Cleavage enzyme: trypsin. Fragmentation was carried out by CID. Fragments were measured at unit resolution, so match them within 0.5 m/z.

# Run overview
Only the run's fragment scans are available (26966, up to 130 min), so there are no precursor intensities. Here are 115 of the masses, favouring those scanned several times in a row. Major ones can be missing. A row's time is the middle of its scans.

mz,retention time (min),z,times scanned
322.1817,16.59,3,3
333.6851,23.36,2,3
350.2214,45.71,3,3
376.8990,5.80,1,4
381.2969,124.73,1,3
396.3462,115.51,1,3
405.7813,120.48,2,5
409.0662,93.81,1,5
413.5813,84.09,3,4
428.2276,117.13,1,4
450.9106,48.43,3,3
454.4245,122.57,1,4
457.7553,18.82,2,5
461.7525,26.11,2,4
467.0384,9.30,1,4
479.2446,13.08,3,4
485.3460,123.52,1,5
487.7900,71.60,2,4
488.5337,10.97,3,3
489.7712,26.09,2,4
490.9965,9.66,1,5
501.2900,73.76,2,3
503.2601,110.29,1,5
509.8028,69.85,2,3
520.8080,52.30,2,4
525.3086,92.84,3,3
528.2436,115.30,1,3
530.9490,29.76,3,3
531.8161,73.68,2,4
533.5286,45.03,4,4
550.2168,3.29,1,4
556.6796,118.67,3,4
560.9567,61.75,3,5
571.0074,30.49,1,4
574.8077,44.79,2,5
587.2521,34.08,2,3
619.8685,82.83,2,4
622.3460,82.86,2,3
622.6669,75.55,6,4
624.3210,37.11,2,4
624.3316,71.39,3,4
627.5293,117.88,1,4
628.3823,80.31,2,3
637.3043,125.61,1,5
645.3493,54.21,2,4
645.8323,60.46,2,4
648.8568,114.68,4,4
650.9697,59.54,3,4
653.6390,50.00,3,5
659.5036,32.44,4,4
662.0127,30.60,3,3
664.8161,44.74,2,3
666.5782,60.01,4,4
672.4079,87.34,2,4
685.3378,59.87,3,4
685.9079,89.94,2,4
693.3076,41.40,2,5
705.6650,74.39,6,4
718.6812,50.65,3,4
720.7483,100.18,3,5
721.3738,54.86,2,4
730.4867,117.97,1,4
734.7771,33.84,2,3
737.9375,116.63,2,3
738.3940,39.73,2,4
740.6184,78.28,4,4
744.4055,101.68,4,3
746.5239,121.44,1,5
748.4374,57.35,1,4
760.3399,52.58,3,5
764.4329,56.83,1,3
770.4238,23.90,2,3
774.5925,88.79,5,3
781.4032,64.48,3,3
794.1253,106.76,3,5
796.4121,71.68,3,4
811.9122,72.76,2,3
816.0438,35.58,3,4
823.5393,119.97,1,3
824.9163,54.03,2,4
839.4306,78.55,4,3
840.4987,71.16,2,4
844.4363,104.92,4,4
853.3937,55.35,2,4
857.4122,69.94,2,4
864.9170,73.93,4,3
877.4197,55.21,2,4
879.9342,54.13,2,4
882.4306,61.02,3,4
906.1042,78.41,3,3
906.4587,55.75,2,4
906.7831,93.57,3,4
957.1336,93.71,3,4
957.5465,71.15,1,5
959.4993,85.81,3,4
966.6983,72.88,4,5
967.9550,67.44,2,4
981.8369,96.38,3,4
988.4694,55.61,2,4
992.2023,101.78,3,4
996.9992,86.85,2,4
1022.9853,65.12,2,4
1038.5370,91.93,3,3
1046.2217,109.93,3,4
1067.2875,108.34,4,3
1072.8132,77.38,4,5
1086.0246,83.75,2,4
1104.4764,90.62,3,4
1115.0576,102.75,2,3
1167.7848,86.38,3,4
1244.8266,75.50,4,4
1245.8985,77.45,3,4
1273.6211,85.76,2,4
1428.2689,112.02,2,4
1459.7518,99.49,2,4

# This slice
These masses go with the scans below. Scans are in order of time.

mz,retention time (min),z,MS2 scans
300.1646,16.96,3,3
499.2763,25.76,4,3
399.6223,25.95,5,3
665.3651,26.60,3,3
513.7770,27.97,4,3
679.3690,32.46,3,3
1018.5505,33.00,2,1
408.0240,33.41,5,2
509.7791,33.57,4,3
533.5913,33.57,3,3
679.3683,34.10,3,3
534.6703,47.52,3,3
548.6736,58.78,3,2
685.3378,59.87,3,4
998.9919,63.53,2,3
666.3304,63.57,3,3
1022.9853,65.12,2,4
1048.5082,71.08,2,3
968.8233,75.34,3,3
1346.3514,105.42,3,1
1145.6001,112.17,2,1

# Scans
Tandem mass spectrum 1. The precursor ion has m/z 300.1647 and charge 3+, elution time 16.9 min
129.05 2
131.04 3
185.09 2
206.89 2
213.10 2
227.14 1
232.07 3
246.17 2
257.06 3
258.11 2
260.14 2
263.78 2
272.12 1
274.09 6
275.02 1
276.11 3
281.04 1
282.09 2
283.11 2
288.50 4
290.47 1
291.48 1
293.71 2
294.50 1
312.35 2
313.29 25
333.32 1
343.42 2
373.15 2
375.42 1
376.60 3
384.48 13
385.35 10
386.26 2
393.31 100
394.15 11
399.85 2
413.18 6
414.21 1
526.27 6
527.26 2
Rank 1: LC[Carbamidomethyl]VLHEK
Posterior probability: 0.90
Peak identities:
  263.78 y(4)++
  274.09 b(2)
  276.11 y(2)
  312.35 b(5)++
  313.29 y(5)++
  373.15 b(3)
  376.60 b(6)++
  384.48 y(6)-H2O++ or y(6)-NH3++
  393.31 y(6)++
  413.18 y(3)
  414.21 y(3) iso1
  526.27 y(4)
  527.26 y(4) iso1

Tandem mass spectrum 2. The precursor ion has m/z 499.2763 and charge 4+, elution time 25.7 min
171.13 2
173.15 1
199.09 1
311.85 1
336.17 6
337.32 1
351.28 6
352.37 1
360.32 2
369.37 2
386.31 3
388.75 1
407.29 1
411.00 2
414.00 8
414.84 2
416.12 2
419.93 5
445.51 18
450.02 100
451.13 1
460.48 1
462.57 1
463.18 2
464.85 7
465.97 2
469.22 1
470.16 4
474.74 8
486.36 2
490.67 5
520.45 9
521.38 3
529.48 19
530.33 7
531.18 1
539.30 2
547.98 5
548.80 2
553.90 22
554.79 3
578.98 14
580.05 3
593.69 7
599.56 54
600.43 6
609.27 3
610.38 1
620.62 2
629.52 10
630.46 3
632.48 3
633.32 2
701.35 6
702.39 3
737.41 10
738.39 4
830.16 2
Rank 1: VVHASDKTVEVKPGMK[Acetyl]AR
Posterior probability: 0.98
Peak identities:
  171.13 a(2)
  336.17 b(3)
  351.28 y(6)++
  369.37 b(7)++
  520.45 y(9)-H2O++
  529.48 y(9)++
  553.90 y(15)+++
  578.98 y(10)++
  599.56 y(16)+++
  609.27 b(6)
  610.38 b(6) iso1
  629.52 y(11)++
  701.35 y(6)
  702.39 y(6) iso1
  737.41 b(7)
  738.39 b(7) iso1

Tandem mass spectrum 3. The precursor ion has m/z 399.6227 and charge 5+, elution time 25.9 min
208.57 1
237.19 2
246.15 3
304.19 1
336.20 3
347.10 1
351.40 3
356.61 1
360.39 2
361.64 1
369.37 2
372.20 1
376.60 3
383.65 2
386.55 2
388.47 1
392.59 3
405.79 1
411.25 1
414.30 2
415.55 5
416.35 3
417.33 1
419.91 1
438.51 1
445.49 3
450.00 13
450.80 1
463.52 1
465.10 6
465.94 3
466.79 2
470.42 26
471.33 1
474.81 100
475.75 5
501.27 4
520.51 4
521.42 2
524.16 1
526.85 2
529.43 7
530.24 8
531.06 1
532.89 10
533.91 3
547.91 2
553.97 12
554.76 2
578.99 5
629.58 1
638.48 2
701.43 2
The same neutral mass as scan 2, at another charge and at about the same time. Shared peaks include that scan's b(3), y(10)++ and y(15)+++.
Rank 1: VVHASDKTVEVKPGMK[Acetyl]AR
Posterior probability: 0.98
Peak identities:
  246.15 y(2)
  336.20 b(3)
  553.97 y(15)+++
  578.99 y(10)++

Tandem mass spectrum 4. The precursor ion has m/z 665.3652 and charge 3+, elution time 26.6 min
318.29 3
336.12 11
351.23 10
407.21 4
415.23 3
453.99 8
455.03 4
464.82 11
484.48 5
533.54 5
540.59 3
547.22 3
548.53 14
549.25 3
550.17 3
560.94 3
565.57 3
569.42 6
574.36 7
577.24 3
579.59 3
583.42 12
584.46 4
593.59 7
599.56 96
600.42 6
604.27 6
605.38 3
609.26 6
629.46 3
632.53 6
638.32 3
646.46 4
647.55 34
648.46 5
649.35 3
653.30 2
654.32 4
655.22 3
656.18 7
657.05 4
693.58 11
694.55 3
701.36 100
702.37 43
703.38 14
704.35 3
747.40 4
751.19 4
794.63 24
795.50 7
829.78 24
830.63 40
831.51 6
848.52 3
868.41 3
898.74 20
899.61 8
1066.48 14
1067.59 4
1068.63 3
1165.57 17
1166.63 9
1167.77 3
Same neutral mass as scan 2, in a different charge state. Shared peaks include that scan's b(3), b(6), y(6), y(6)++, y(11)++ and y(16)+++.
Rank 1: VVHASDKTVEVKPGMK[Acetyl]AR
Posterior probability: 0.99
Peak identities:
  336.12 b(3)
  351.23 y(6)++
  407.21 b(4)
  415.23 y(7)++
  464.82 y(8)++
  547.22 y(4)
  583.42 b(11)++
  599.56 y(16)+++
  604.27 y(5)
  605.38 y(5) iso1
  609.26 b(6)
  629.46 y(11)++
  647.55 b(12)++
  693.58 y(12)++
  701.36 y(6)
  702.37 y(6) iso1
  794.63 y(14)++
  829.78 y(15)++
  898.74 y(16)++
  1066.48 b(10)
  1067.59 b(10) iso1
  1165.57 b(11)
  1166.63 b(11) iso1

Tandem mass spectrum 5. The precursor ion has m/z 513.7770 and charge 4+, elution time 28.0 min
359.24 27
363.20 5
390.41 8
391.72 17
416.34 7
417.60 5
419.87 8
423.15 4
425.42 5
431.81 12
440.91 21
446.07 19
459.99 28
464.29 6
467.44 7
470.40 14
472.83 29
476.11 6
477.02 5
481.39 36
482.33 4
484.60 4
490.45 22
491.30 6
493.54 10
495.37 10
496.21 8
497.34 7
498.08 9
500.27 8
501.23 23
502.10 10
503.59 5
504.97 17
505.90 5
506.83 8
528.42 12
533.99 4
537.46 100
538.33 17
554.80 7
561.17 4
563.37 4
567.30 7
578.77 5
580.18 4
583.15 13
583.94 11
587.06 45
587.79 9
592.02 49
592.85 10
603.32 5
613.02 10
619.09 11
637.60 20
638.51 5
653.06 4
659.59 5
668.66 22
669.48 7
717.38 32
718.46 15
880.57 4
Rank 1: VVHASDK[Acetyl]TVEVKPGM[Oxidation]K[Acetyl]AR
Posterior probability: 0.80
Peak identities:
  390.41 b(7)++
  391.72 y(10)+++
  416.34 y(3)
  440.91 b(8)++
  481.39 b(9)-H2O++
  490.45 b(9)++
  537.46 y(9)++
  554.80 b(10)++
  563.37 y(4)
  587.06 y(10)++
  637.60 y(11)++
  668.66 b(12)++
  717.38 y(6)
  718.46 y(6) iso1
  880.57 b(8)

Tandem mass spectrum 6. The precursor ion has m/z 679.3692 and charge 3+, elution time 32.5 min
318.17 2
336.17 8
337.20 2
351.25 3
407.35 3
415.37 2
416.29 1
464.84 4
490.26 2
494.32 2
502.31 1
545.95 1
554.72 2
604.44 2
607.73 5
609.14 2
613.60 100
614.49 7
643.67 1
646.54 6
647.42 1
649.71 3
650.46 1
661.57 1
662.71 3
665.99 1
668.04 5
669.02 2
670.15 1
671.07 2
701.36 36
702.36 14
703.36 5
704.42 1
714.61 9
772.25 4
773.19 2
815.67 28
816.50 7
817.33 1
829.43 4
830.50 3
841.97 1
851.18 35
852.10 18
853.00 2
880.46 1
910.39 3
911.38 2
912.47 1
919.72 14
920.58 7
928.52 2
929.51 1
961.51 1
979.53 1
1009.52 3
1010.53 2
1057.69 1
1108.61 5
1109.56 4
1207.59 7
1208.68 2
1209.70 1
Compared with scan 2, the neutral mass is about 42.01 Da heavier. The peaks in common include that scan's b(3), y(6) and y(6)++. Shifted by that mass, divided by the ion's charge: that scan's y(16)+++ to 613.60.
Rank 1: VVHASDK[Acetyl]TVEVKPGMK[Acetyl]AR
Posterior probability: 0.80
Peak identities:
  318.17 b(3)-H2O
  336.17 b(3)
  351.25 y(6)++
  407.35 b(4)
  415.37 y(7)++
  464.84 y(8)++
  613.60 y(16)+++
  701.36 y(6)
  702.36 y(6) iso1
  714.61 y(12)++
  815.67 y(14)++
  829.43 y(7)
  851.18 y(15)++
  919.72 y(16)++
  979.53 b(9)
  1108.61 b(10)
  1109.56 b(10) iso1
  1207.59 b(11)
  1208.68 b(11) iso1

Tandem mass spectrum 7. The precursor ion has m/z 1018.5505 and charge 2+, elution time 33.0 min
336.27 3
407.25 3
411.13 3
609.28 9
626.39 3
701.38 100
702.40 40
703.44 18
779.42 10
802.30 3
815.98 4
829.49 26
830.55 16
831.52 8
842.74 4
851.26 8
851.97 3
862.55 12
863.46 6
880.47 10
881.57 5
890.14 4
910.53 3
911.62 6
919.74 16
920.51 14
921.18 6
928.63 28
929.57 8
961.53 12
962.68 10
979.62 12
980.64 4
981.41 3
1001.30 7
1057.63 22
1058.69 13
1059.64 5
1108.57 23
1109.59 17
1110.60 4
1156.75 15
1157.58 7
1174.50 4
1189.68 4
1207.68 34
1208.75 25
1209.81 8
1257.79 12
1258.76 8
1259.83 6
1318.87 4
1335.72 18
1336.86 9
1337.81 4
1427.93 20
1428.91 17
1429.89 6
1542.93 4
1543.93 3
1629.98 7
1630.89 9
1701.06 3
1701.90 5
Against scan 2, this peptide measures about 42.01 Da heavier. The peaks in common include scan 2's b(3), b(6) and y(6). Moved by the same mass: that scan's b(7) to 779.42.
Rank 1: VVHASDK[Acetyl]TVEVKPGMK[Acetyl]AR
Posterior probability: 0.90
Peak identities:
  336.27 b(3)
  407.25 b(4)
  609.28 b(6)
  701.38 y(6)
  702.40 y(6) iso1
  779.42 b(7)
  829.49 y(7)
  830.55 y(7) iso1
  862.55 b(8)-H2O
  880.47 b(8)
  881.57 b(8) iso1
  911.62 y(8)-NH3
  919.74 y(16)++
  928.63 y(8)
  929.57 y(8) iso1
  961.53 b(9)-H2O
  979.62 b(9)
  980.64 b(9) iso1
  1057.63 y(9)
  1058.69 y(9) iso1
  1108.57 b(10)
  1109.59 b(10) iso1
  1156.75 y(10)
  1157.58 y(10) iso1
  1189.68 b(11)-H2O
  1207.68 b(11)
  1208.75 b(11) iso1
  1257.79 y(11)
  1258.76 y(11) iso1
  1318.87 b(12)-NH3
  1335.72 b(12)
  1336.86 b(12) iso1
  1427.93 y(12)
  1428.91 y(12) iso1
  1542.93 y(13)
  1543.93 y(13) iso1
  1629.98 y(14)
  1701.06 y(15)

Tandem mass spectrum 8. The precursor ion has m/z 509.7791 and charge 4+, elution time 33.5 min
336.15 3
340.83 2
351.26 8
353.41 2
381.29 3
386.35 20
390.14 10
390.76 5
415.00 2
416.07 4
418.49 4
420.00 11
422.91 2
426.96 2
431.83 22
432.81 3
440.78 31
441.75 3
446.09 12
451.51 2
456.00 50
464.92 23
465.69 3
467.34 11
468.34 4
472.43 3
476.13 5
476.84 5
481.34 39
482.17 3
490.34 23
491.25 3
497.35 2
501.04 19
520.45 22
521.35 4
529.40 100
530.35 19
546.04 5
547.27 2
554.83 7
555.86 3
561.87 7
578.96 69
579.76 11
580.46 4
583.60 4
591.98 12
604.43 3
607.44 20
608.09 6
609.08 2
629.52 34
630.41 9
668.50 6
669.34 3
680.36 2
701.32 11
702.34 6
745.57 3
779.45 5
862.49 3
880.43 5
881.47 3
Rank 1: no confident match

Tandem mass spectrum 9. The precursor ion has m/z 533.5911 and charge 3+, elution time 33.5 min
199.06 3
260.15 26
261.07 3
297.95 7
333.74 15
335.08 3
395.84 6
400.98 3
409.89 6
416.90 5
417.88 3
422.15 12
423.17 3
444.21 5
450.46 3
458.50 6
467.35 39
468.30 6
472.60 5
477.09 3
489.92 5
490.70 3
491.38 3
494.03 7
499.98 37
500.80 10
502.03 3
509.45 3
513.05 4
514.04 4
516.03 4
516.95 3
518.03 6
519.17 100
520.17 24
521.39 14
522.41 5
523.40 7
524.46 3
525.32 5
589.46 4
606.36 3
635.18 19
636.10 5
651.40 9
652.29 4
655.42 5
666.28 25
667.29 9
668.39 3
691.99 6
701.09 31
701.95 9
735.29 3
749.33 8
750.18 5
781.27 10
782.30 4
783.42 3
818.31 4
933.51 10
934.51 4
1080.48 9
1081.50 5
Rank 1: TPVKTQYDFPSC[Carbamidomethyl]R
Posterior probability: 0.99
Peak identities:
  199.06 b(2)
  260.15 y(4)++
  333.74 y(5)++
  335.08 y(2)
  422.15 y(3)
  423.17 y(3) iso1
  467.35 b(8)++
  472.60 y(7)++
  499.98 y(12)+++
  519.17 y(4)
  520.17 y(4) iso1
  651.40 y(10)++
  655.42 b(6)
  666.28 y(5)
  667.29 y(5) iso1
  701.09 y(11)++
  749.33 y(12)++
  781.27 y(6)
  782.30 y(6) iso1
  818.31 b(7)
  933.51 b(8)
  934.51 b(8) iso1
  1080.48 b(9)
  1081.50 b(9) iso1

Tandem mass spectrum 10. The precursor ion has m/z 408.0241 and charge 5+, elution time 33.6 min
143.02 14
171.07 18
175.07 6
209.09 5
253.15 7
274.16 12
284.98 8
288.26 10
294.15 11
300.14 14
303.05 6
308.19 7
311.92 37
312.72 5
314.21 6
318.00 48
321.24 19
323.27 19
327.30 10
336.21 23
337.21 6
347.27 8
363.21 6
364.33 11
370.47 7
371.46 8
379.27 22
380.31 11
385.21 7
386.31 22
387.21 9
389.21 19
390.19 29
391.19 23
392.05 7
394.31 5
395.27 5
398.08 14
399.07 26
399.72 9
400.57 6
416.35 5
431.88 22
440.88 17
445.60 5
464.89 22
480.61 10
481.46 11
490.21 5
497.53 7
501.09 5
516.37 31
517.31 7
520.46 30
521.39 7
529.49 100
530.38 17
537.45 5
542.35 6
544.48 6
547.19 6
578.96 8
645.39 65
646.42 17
Against scan 2, this peptide measures about 42.01 Da heavier. The peaks in common include scan 2's b(3), y(9)++ and y(10)++.
Rank 1: VVHASDK[Acetyl]TVEVKPGMK[Acetyl]AR
Posterior probability: 0.75
Competing matches: VVHASDK[Acetyl]TVEVK[Acetyl]PGMKAR, probability 0.05
Peak identities (top candidate):
  171.07 a(2)
  175.07 y(1)
  274.16 y(4)++
  308.19 a(3)
  336.21 b(3)
  389.21 b(4)-H2O
  416.35 y(3)
  440.88 b(8)++
  464.89 y(8)++
  481.46 b(9)-H2O++
  529.49 y(9)++
  547.19 y(4)
  578.96 y(10)++

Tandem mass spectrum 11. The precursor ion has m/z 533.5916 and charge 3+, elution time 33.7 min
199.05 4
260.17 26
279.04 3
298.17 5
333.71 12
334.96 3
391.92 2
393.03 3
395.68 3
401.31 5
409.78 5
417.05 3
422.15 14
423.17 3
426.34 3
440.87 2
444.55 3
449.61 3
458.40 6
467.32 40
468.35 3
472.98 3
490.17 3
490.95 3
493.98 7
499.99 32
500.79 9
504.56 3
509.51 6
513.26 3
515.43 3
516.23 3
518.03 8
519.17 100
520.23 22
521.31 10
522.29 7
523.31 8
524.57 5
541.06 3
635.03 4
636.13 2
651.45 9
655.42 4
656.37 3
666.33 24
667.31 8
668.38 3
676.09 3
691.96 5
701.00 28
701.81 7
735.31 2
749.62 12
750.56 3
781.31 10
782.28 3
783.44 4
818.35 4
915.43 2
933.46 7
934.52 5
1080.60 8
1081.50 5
Same precursor as scan 9 and at about the same time. The peaks in common include scan 9's y(4)++, y(5), y(5)++, y(6), y(10)++, y(11)++, y(12)++ and y(12)+++.
Rank 1: TPVKTQYDFPSC[Carbamidomethyl]R
Posterior probability: 0.99
Peak identities:
  199.05 b(2)
  260.17 y(4)++
  298.17 b(3)
  333.71 y(5)++
  409.78 b(7)++
  422.15 y(3)
  423.17 y(3) iso1
  426.34 b(4)
  467.32 b(8)++
  499.99 y(12)+++
  519.17 y(4)
  520.23 y(4) iso1
  651.45 y(10)++
  655.42 b(6)
  666.33 y(5)
  667.31 y(5) iso1
  701.00 y(11)++
  749.62 y(12)++
  781.31 y(6)
  782.28 y(6) iso1
  818.35 b(7)
  915.43 b(8)-H2O
  933.46 b(8)
  934.52 b(8) iso1
  1080.60 b(9)
  1081.50 b(9) iso1

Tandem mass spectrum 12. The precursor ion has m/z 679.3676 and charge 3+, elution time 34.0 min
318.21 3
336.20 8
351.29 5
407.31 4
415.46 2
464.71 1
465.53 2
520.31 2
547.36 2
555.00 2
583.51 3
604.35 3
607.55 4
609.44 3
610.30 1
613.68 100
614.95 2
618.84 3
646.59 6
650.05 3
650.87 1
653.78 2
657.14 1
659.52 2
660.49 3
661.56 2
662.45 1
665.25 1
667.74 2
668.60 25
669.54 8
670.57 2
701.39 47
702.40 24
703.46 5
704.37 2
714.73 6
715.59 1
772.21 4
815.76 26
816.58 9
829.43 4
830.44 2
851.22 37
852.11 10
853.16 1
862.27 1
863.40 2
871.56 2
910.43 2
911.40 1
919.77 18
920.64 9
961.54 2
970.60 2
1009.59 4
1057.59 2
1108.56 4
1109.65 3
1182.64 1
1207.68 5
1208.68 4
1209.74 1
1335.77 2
Same neutral mass as scan 7, in a different charge state. Shared peaks include scan 7's b(6), b(10), b(11), b(12), y(6), y(7), y(9) and y(16)++.
Rank 1: VVHASDK[Acetyl]TVEVKPGMK[Acetyl]AR
Posterior probability: 0.85
Peak identities:
  318.21 b(3)-H2O
  336.20 b(3)
  351.29 y(6)++
  407.31 b(4)
  415.46 y(7)++
  555.00 b(10)++
  609.44 b(6)
  610.30 b(6) iso1
  613.68 y(16)+++
  668.60 b(12)++
  701.39 y(6)
  702.40 y(6) iso1
  772.21 y(13)++
  815.76 y(14)++
  829.43 y(7)
  830.44 y(7) iso1
  851.22 y(15)++
  919.77 y(16)++
  961.54 b(9)-H2O
  1057.59 y(9)
  1108.56 b(10)
  1207.68 b(11)
  1208.68 b(11) iso1
  1335.77 b(12)

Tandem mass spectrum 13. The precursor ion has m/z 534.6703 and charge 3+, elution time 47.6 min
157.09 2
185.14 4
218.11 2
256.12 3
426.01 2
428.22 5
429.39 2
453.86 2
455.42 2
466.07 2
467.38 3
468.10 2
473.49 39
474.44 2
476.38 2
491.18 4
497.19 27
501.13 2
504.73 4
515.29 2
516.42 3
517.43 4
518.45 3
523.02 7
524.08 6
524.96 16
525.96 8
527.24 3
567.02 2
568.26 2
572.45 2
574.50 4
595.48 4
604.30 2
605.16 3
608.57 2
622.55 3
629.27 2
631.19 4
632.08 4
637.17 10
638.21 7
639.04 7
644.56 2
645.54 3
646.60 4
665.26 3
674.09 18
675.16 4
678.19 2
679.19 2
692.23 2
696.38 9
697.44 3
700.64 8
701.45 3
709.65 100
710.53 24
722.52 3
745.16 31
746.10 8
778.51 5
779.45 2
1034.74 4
Rank 1: LAAAKLPIKTTFVTK
Posterior probability: 0.99
Peak identities:
  185.14 b(2)
  256.12 b(3)
  473.49 y(13)+++
  476.38 y(4)-H2O
  497.19 y(14)+++
  574.50 y(10)++
  595.48 y(5)
  674.09 y(12)++
  696.38 y(6)
  697.44 y(6) iso1
  709.65 y(13)++
  745.16 y(14)++
  778.51 b(8)
  779.45 b(8) iso1
  1034.74 y(9)

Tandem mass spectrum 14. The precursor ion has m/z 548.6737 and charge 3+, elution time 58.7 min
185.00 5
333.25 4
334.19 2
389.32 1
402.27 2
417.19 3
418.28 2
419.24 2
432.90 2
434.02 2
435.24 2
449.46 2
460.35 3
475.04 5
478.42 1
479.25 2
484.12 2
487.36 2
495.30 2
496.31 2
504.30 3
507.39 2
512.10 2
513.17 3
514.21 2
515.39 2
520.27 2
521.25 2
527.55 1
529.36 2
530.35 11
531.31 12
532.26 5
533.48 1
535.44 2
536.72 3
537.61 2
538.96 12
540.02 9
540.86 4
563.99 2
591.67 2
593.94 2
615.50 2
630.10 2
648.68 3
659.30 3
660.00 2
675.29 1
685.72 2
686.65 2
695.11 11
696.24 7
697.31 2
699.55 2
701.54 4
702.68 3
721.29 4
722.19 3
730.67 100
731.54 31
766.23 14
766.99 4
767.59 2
Relative to scan 13, the neutral mass is about 42.01 Da heavier. The peaks in common include scan 13's b(2). Moved by the same mass, divided by the ion's charge: that scan's y(12)++ to 695.11, y(13)++ to 730.67, y(14)++ to 766.23.
Rank 1: LAAAKLPIKTTFVTK[Acetyl]
Posterior probability: 0.50
Competing matches: LAAAKLPIK[Acetyl]TTFVTK, probability 0.45
Peak identities (top candidate):
  185.00 b(2)
  333.25 b(7)++
  504.30 b(10)++
  538.96 y(9)++
  695.11 y(12)++
  730.67 y(13)++
  766.23 y(14)++

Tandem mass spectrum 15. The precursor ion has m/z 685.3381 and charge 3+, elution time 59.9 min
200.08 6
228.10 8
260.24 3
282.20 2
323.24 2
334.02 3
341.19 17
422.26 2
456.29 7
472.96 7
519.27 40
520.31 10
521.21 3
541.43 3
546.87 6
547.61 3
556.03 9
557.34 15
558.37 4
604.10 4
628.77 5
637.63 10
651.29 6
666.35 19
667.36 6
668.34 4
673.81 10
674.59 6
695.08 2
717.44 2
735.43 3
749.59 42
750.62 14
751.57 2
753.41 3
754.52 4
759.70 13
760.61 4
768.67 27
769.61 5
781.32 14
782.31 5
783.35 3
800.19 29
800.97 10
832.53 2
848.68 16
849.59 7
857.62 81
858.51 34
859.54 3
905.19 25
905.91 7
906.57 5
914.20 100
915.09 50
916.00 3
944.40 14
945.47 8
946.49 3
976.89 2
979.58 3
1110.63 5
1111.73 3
Against scan 11, this peptide measures about 455.24 Da heavier. The peaks in common include that scan's y(3), y(4), y(4)++, y(5), y(6), y(10)++ and y(12)++. Shifted by that mass, divided by the ion's charge: that scan's b(3) to 753.41 (b(7) here), b(6) to 1110.63 (b(10) here), b(7)++ to 637.63 (b(11)++ here), b(8)++ to 695.08 (b(12)++ here).
Rank 1: NLLDTPVKTQYDFPSC[Carbamidomethyl]R
Posterior probability: 0.99
Peak identities:
  200.08 a(2)
  228.10 b(2)
  260.24 y(4)++
  323.24 b(3)-H2O
  341.19 b(3)
  422.26 y(3)
  456.29 b(4)
  519.27 y(4)
  520.31 y(4) iso1
  556.03 b(10)++
  557.34 b(5)
  558.37 b(5) iso1
  637.63 b(11)++
  651.29 y(10)++
  666.35 y(5)
  667.36 y(5) iso1
  695.08 b(12)++
  735.43 b(7)-H2O
  749.59 y(12)++
  753.41 b(7)
  759.70 b(13)-H2O++ or b(13)-NH3++
  768.67 b(13)++
  781.32 y(6)
  782.31 y(6) iso1
  800.19 y(13)++
  857.62 y(14)++
  905.19 y(15)-H2O++
  914.20 y(15)++
  944.40 y(7)
  945.47 y(7) iso1
  1110.63 b(10)
  1111.73 b(10) iso1

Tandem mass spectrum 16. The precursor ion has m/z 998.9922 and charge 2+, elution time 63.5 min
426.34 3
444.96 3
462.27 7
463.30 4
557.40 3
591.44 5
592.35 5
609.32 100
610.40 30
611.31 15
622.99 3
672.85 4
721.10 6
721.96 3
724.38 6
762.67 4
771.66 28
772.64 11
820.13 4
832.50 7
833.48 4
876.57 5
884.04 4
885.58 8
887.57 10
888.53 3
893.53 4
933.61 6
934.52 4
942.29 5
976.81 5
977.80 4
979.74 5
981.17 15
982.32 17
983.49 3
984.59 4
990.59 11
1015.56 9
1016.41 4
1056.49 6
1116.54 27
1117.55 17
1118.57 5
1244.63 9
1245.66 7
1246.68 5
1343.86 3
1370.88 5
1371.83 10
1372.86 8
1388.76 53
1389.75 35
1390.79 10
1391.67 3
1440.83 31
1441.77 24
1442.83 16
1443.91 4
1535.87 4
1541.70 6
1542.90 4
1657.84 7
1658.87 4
Relative to scan 15, this peptide measures about 57.02 Da lighter. Shared peaks include scan 15's b(5). Shifted by that mass, divided by the ion's charge: that scan's y(4) to 462.27, y(5) to 609.32, y(6) to 724.38, y(7) to 887.57, y(10)++ to 622.99.
Rank 1: NLLDTPVKTQYDFPSCR
Posterior probability: 0.99
Peak identities:
  462.27 y(4)
  557.40 b(5)
  592.35 y(5)-NH3
  609.32 y(5)
  610.40 y(5) iso1
  622.99 y(10)++
  721.10 y(12)++
  724.38 y(6)
  771.66 y(13)++
  885.58 y(15)++
  887.57 y(7)
  888.53 y(7) iso1
  1015.56 y(8)
  1016.41 y(8) iso1
  1116.54 y(9)
  1117.55 y(9) iso1
  1244.63 y(10)
  1245.66 y(10) iso1
  1370.88 b(12)-H2O
  1371.83 b(12)-NH3
  1372.86 b(12)-NH3 iso1
  1388.76 b(12)
  1389.75 b(12) iso1
  1440.83 y(12)
  1441.77 y(12) iso1
  1535.87 b(13)
  1541.70 y(13)

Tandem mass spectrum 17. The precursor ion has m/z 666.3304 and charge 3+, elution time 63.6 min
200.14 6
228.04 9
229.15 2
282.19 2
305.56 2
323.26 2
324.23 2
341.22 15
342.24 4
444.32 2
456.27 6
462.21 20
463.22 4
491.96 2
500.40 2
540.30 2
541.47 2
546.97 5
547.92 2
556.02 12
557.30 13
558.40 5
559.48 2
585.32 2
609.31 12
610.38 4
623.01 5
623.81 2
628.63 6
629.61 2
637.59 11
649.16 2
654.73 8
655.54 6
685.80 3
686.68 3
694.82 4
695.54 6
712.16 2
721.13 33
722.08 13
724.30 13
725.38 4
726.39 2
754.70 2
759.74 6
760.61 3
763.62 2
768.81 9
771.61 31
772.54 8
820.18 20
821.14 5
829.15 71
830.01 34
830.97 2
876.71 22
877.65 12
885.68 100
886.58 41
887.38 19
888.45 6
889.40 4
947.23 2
Same neutral mass as scan 16, in a different charge state and at about the same time. The peaks in common include that scan's b(5), y(4), y(5), y(6), y(7), y(12)++, y(13)++ and y(15)++.
Rank 1: NLLDTPVKTQYDFPSCR
Posterior probability: 0.99
Peak identities:
  200.14 a(2)
  228.04 b(2)
  323.26 b(3)-H2O
  341.22 b(3)
  456.27 b(4)
  462.21 y(4)
  463.22 y(4) iso1
  556.02 b(10)++
  557.30 b(5)
  558.40 b(5) iso1
  609.31 y(5)
  610.38 y(5) iso1
  637.59 b(11)++
  694.82 b(12)++
  721.13 y(12)++
  724.30 y(6)
  768.81 b(13)++
  771.61 y(13)++
  829.15 y(14)++
  885.68 y(15)++
  887.38 y(7)
  888.45 y(7) iso1

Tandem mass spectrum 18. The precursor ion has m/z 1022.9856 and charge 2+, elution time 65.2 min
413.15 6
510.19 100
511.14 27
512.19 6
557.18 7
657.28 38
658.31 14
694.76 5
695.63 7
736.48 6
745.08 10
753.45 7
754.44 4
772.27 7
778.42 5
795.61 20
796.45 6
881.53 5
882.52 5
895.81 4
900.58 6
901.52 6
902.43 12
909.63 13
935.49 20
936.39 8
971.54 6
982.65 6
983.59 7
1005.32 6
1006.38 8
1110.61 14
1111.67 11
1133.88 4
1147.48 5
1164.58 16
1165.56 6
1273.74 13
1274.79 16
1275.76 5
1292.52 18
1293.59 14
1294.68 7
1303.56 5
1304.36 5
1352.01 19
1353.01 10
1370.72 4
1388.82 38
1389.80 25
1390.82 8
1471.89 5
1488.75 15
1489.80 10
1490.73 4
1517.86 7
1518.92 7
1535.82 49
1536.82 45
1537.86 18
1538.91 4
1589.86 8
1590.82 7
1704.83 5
Compared with scan 15, this peptide measures about 9.04 Da lighter. The peaks in common include that scan's b(5), b(7) and b(10). Shifted by that mass: that scan's y(3) to 413.15, y(4) to 510.19, y(5) to 657.28, y(6) to 772.27, y(7) to 935.49.
Rank 1: NLLDTPVKTQYDFPSC[Trioxidation]R
Posterior probability: 0.85
Peak identities:
  413.15 y(3)
  510.19 y(4)
  511.14 y(4) iso1
  557.18 b(5)
  657.28 y(5)
  658.31 y(5) iso1
  736.48 b(7)-NH3
  745.08 y(12)++
  753.45 b(7)
  772.27 y(6)
  795.61 y(13)++
  881.53 b(8)
  909.63 y(15)++
  935.49 y(7)
  936.39 y(7) iso1
  982.65 b(9)
  1110.61 b(10)
  1111.67 b(10) iso1
  1147.48 y(9)-NH3
  1164.58 y(9)
  1165.56 y(9) iso1
  1273.74 b(11)
  1292.52 y(10)
  1293.59 y(10) iso1
  1370.72 b(12)-H2O
  1388.82 b(12)
  1389.80 b(12) iso1
  1488.75 y(12)
  1489.80 y(12) iso1
  1517.86 b(13)-H2O
  1535.82 b(13)
  1536.82 b(13) iso1
  1589.86 y(13)
  1590.82 y(13) iso1
  1704.83 y(14)

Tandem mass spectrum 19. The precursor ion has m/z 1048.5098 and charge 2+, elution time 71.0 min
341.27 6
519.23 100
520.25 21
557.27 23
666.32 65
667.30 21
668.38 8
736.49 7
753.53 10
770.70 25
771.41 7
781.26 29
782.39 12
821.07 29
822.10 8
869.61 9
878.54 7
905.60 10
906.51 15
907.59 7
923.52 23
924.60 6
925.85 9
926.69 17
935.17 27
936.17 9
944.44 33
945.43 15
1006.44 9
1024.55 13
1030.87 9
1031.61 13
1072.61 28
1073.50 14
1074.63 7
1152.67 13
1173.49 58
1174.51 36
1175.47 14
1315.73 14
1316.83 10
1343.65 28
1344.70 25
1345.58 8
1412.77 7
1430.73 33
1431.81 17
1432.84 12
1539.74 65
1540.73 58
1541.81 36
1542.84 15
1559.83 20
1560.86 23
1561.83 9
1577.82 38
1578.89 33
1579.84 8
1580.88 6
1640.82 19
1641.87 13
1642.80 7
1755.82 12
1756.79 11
Compared with scan 15, this peptide measures about 42.01 Da heavier. Recurring here: scan 15's b(3), b(5), b(7), y(4), y(5), y(6) and y(7). Shifted by that mass, divided by the ion's charge: that scan's b(10) to 1152.67, y(12)++ to 770.70, y(13)++ to 821.07, y(14)++ to 878.54, y(15)++ to 935.17.
Rank 1: NLLDTPVK[Acetyl]TQYDFPSC[Carbamidomethyl]R
Posterior probability: 0.99
Peak identities:
  341.27 b(3)
  519.23 y(4)
  520.25 y(4) iso1
  557.27 b(5)
  666.32 y(5)
  667.30 y(5) iso1
  736.49 b(7)-NH3
  753.53 b(7)
  770.70 y(12)++
  781.26 y(6)
  782.39 y(6) iso1
  821.07 y(13)++
  869.61 y(14)-H2O++
  878.54 y(14)++
  905.60 b(8)-H2O
  906.51 b(8)-NH3
  907.59 b(8)-NH3 iso1
  923.52 b(8)
  924.60 b(8) iso1
  935.17 y(15)++
  944.44 y(7)
  945.43 y(7) iso1
  1024.55 b(9)
  1072.61 y(8)
  1073.50 y(8) iso1
  1152.67 b(10)
  1173.49 y(9)
  1174.51 y(9) iso1
  1315.73 b(11)
  1316.83 b(11) iso1
  1343.65 y(10)
  1344.70 y(10) iso1
  1412.77 b(12)-H2O
  1430.73 b(12)
  1431.81 b(12) iso1
  1539.74 y(12)
  1540.73 y(12) iso1
  1559.83 b(13)-H2O
  1560.86 b(13)-NH3
  1561.83 b(13)-NH3 iso1
  1577.82 b(13)
  1578.89 b(13) iso1
  1640.82 y(13)
  1641.87 y(13) iso1
  1755.82 y(14)
  1756.79 y(14) iso1

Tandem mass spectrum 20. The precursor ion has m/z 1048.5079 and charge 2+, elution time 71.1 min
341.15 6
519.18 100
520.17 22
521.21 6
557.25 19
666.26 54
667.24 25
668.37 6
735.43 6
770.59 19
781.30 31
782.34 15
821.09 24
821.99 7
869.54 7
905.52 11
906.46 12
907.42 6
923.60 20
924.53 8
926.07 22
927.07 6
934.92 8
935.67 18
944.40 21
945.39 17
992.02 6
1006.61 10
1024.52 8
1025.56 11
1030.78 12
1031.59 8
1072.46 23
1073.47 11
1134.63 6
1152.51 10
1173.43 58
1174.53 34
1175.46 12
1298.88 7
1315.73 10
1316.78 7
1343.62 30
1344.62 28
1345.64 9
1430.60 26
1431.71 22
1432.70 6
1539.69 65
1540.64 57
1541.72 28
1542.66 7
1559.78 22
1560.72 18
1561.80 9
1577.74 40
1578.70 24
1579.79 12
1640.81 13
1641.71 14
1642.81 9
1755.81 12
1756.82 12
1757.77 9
The same precursor as scan 19 and at about the same time. Shared peaks include scan 19's y(9), y(10), y(12), y(12)++, y(13), y(13)++, y(14) and y(15)++.
Rank 1: NLLDTPVK[Acetyl]TQYDFPSC[Carbamidomethyl]R
Posterior probability: 0.99
Peak identities:
  341.15 b(3)
  519.18 y(4)
  520.17 y(4) iso1
  557.25 b(5)
  666.26 y(5)
  667.24 y(5) iso1
  735.43 b(7)-H2O
  770.59 y(12)++
  781.30 y(6)
  782.34 y(6) iso1
  821.09 y(13)++
  869.54 y(14)-H2O++
  905.52 b(8)-H2O
  906.46 b(8)-NH3
  907.42 b(8)-NH3 iso1
  923.60 b(8)
  924.53 b(8) iso1
  926.07 y(15)-H2O++
  934.92 y(15)++
  944.40 y(7)
  1006.61 b(9)-H2O
  1024.52 b(9)
  1072.46 y(8)
  1073.47 y(8) iso1
  1134.63 b(10)-H2O
  1152.51 b(10)
  1173.43 y(9)
  1174.53 y(9) iso1
  1315.73 b(11)
  1316.78 b(11) iso1
  1343.62 y(10)
  1344.62 y(10) iso1
  1430.60 b(12)
  1431.71 b(12) iso1
  1539.69 y(12)
  1540.64 y(12) iso1
  1559.78 b(13)-H2O
  1577.74 b(13)
  1578.70 b(13) iso1
  1640.81 y(13)
  1641.71 y(13) iso1
  1755.81 y(14)
  1756.82 y(14) iso1

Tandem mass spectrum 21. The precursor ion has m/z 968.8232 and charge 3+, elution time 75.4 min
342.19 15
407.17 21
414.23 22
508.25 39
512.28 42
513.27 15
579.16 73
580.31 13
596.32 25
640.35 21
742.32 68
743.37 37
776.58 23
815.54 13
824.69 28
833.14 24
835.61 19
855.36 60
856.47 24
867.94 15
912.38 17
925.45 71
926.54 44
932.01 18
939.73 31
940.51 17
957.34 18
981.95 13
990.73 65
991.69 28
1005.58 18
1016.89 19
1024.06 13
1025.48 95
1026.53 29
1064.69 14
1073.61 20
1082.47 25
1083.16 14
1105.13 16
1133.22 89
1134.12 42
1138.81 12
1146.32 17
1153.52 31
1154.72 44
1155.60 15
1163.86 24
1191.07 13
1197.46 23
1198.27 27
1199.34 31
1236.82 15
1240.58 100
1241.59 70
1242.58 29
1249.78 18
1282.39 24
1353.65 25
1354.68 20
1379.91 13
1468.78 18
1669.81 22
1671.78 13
Rank 1: unknown

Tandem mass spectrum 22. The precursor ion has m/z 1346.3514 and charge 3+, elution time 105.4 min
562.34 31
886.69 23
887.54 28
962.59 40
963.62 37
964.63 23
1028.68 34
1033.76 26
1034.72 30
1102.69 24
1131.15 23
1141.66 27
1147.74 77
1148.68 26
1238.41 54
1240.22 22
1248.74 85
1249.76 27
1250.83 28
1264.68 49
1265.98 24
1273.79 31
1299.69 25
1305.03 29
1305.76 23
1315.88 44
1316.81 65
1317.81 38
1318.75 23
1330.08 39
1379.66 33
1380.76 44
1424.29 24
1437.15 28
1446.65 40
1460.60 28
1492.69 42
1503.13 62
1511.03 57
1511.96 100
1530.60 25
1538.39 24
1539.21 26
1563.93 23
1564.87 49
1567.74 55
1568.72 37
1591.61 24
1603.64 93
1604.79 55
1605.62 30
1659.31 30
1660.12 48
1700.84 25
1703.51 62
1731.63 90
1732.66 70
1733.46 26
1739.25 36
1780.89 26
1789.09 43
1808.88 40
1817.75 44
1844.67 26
Rank 1: ELGYLGSLAICNVPGSSLVRESDLALMTNAGTEIGVASTK
Posterior probability: 0.90
Peak identities:
  562.34 y(6)
  962.59 y(10)
  1033.76 y(11)
  1102.69 b(11)-H2O
  1147.74 y(12)
  1148.68 y(12) iso1
  1248.74 y(13)
  1249.76 y(13) iso1
  1265.98 y(38)+++
  1305.76 a(13)
  1330.08 b(26)++
  1379.66 y(14)
  1437.15 b(28)-H2O++ or b(28)-NH3++
  1492.69 y(15)
  1503.13 b(29)++
  1511.03 y(30)++
  1538.39 b(30)++
  1563.93 y(16)
  1567.74 y(31)++
  1659.31 y(33)++
  1731.63 y(35)++

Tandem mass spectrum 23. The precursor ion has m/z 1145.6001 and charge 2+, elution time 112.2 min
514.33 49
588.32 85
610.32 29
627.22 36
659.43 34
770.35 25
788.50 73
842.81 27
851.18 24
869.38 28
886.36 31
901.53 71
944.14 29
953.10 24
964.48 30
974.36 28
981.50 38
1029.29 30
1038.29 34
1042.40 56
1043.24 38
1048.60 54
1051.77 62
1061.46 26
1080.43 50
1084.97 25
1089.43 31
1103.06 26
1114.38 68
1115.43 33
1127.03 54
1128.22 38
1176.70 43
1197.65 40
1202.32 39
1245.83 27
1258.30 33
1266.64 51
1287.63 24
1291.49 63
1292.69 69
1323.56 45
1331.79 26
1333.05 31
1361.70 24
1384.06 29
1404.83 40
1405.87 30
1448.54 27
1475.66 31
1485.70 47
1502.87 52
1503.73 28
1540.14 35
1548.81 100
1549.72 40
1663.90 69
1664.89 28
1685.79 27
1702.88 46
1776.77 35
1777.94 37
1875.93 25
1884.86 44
Rank 1: NTQAVLDGSLDQFIEASLKAGL
Posterior probability: 0.99
Peak identities:
  514.33 b(5)
  588.32 y(6)
  610.32 b(6)-NH3
  659.43 y(7)
  788.50 y(8)
  869.38 b(9)-NH3
  886.36 b(9)
  901.53 y(9)
  974.36 y(19)++
  981.50 b(10)-H2O
  1038.29 y(20)++
  1048.60 y(10)
  1051.77 b(20)++
  1176.70 y(11)
  1361.70 a(13)
  1404.83 y(13)
  1405.87 y(13) iso1
  1502.87 b(14)
  1503.73 b(14) iso1
  1548.81 y(15)
  1549.72 y(15) iso1
  1663.90 y(16)
  1664.89 y(16) iso1
  1685.79 b(16)-NH3
  1702.88 b(16)
  1875.93 y(18)

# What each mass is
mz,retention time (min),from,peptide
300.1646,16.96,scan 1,LC[Carbamidomethyl]VLHEK
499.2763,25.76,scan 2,VVHASDKTVEVKPGMK[Acetyl]AR
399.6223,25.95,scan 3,VVHASDKTVEVKPGMK[Acetyl]AR
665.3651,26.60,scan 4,VVHASDKTVEVKPGMK[Acetyl]AR
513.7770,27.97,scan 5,VVHASDK[Acetyl]TVEVKPGM[Oxidation]K[Acetyl]AR (uncertain)
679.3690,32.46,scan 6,VVHASDK[Acetyl]TVEVKPGMK[Acetyl]AR (uncertain)
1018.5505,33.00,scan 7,VVHASDK[Acetyl]TVEVKPGMK[Acetyl]AR
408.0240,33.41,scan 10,VVHASDK[Acetyl]TVEVKPGMK[Acetyl]AR (site uncertain)
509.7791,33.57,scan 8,unknown
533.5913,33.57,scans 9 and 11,TPVKTQYDFPSC[Carbamidomethyl]R
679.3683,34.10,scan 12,VVHASDK[Acetyl]TVEVKPGMK[Acetyl]AR
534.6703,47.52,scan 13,LAAAKLPIKTTFVTK
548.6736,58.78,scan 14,LAAAKLPIKTTFVTK[Acetyl] (site uncertain)
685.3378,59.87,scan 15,NLLDTPVKTQYDFPSC[Carbamidomethyl]R
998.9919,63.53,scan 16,NLLDTPVKTQYDFPSCR
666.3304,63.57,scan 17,NLLDTPVKTQYDFPSCR
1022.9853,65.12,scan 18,NLLDTPVKTQYDFPSC[Trioxidation]R
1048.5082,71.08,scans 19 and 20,NLLDTPVK[Acetyl]TQYDFPSC[Carbamidomethyl]R
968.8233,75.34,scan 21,unknown
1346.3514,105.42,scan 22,ELGYLGSLAICNVPGSSLVRESDLALMTNAGTEIGVASTK
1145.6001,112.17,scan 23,NTQAVLDGSLDQFIEASLKAGL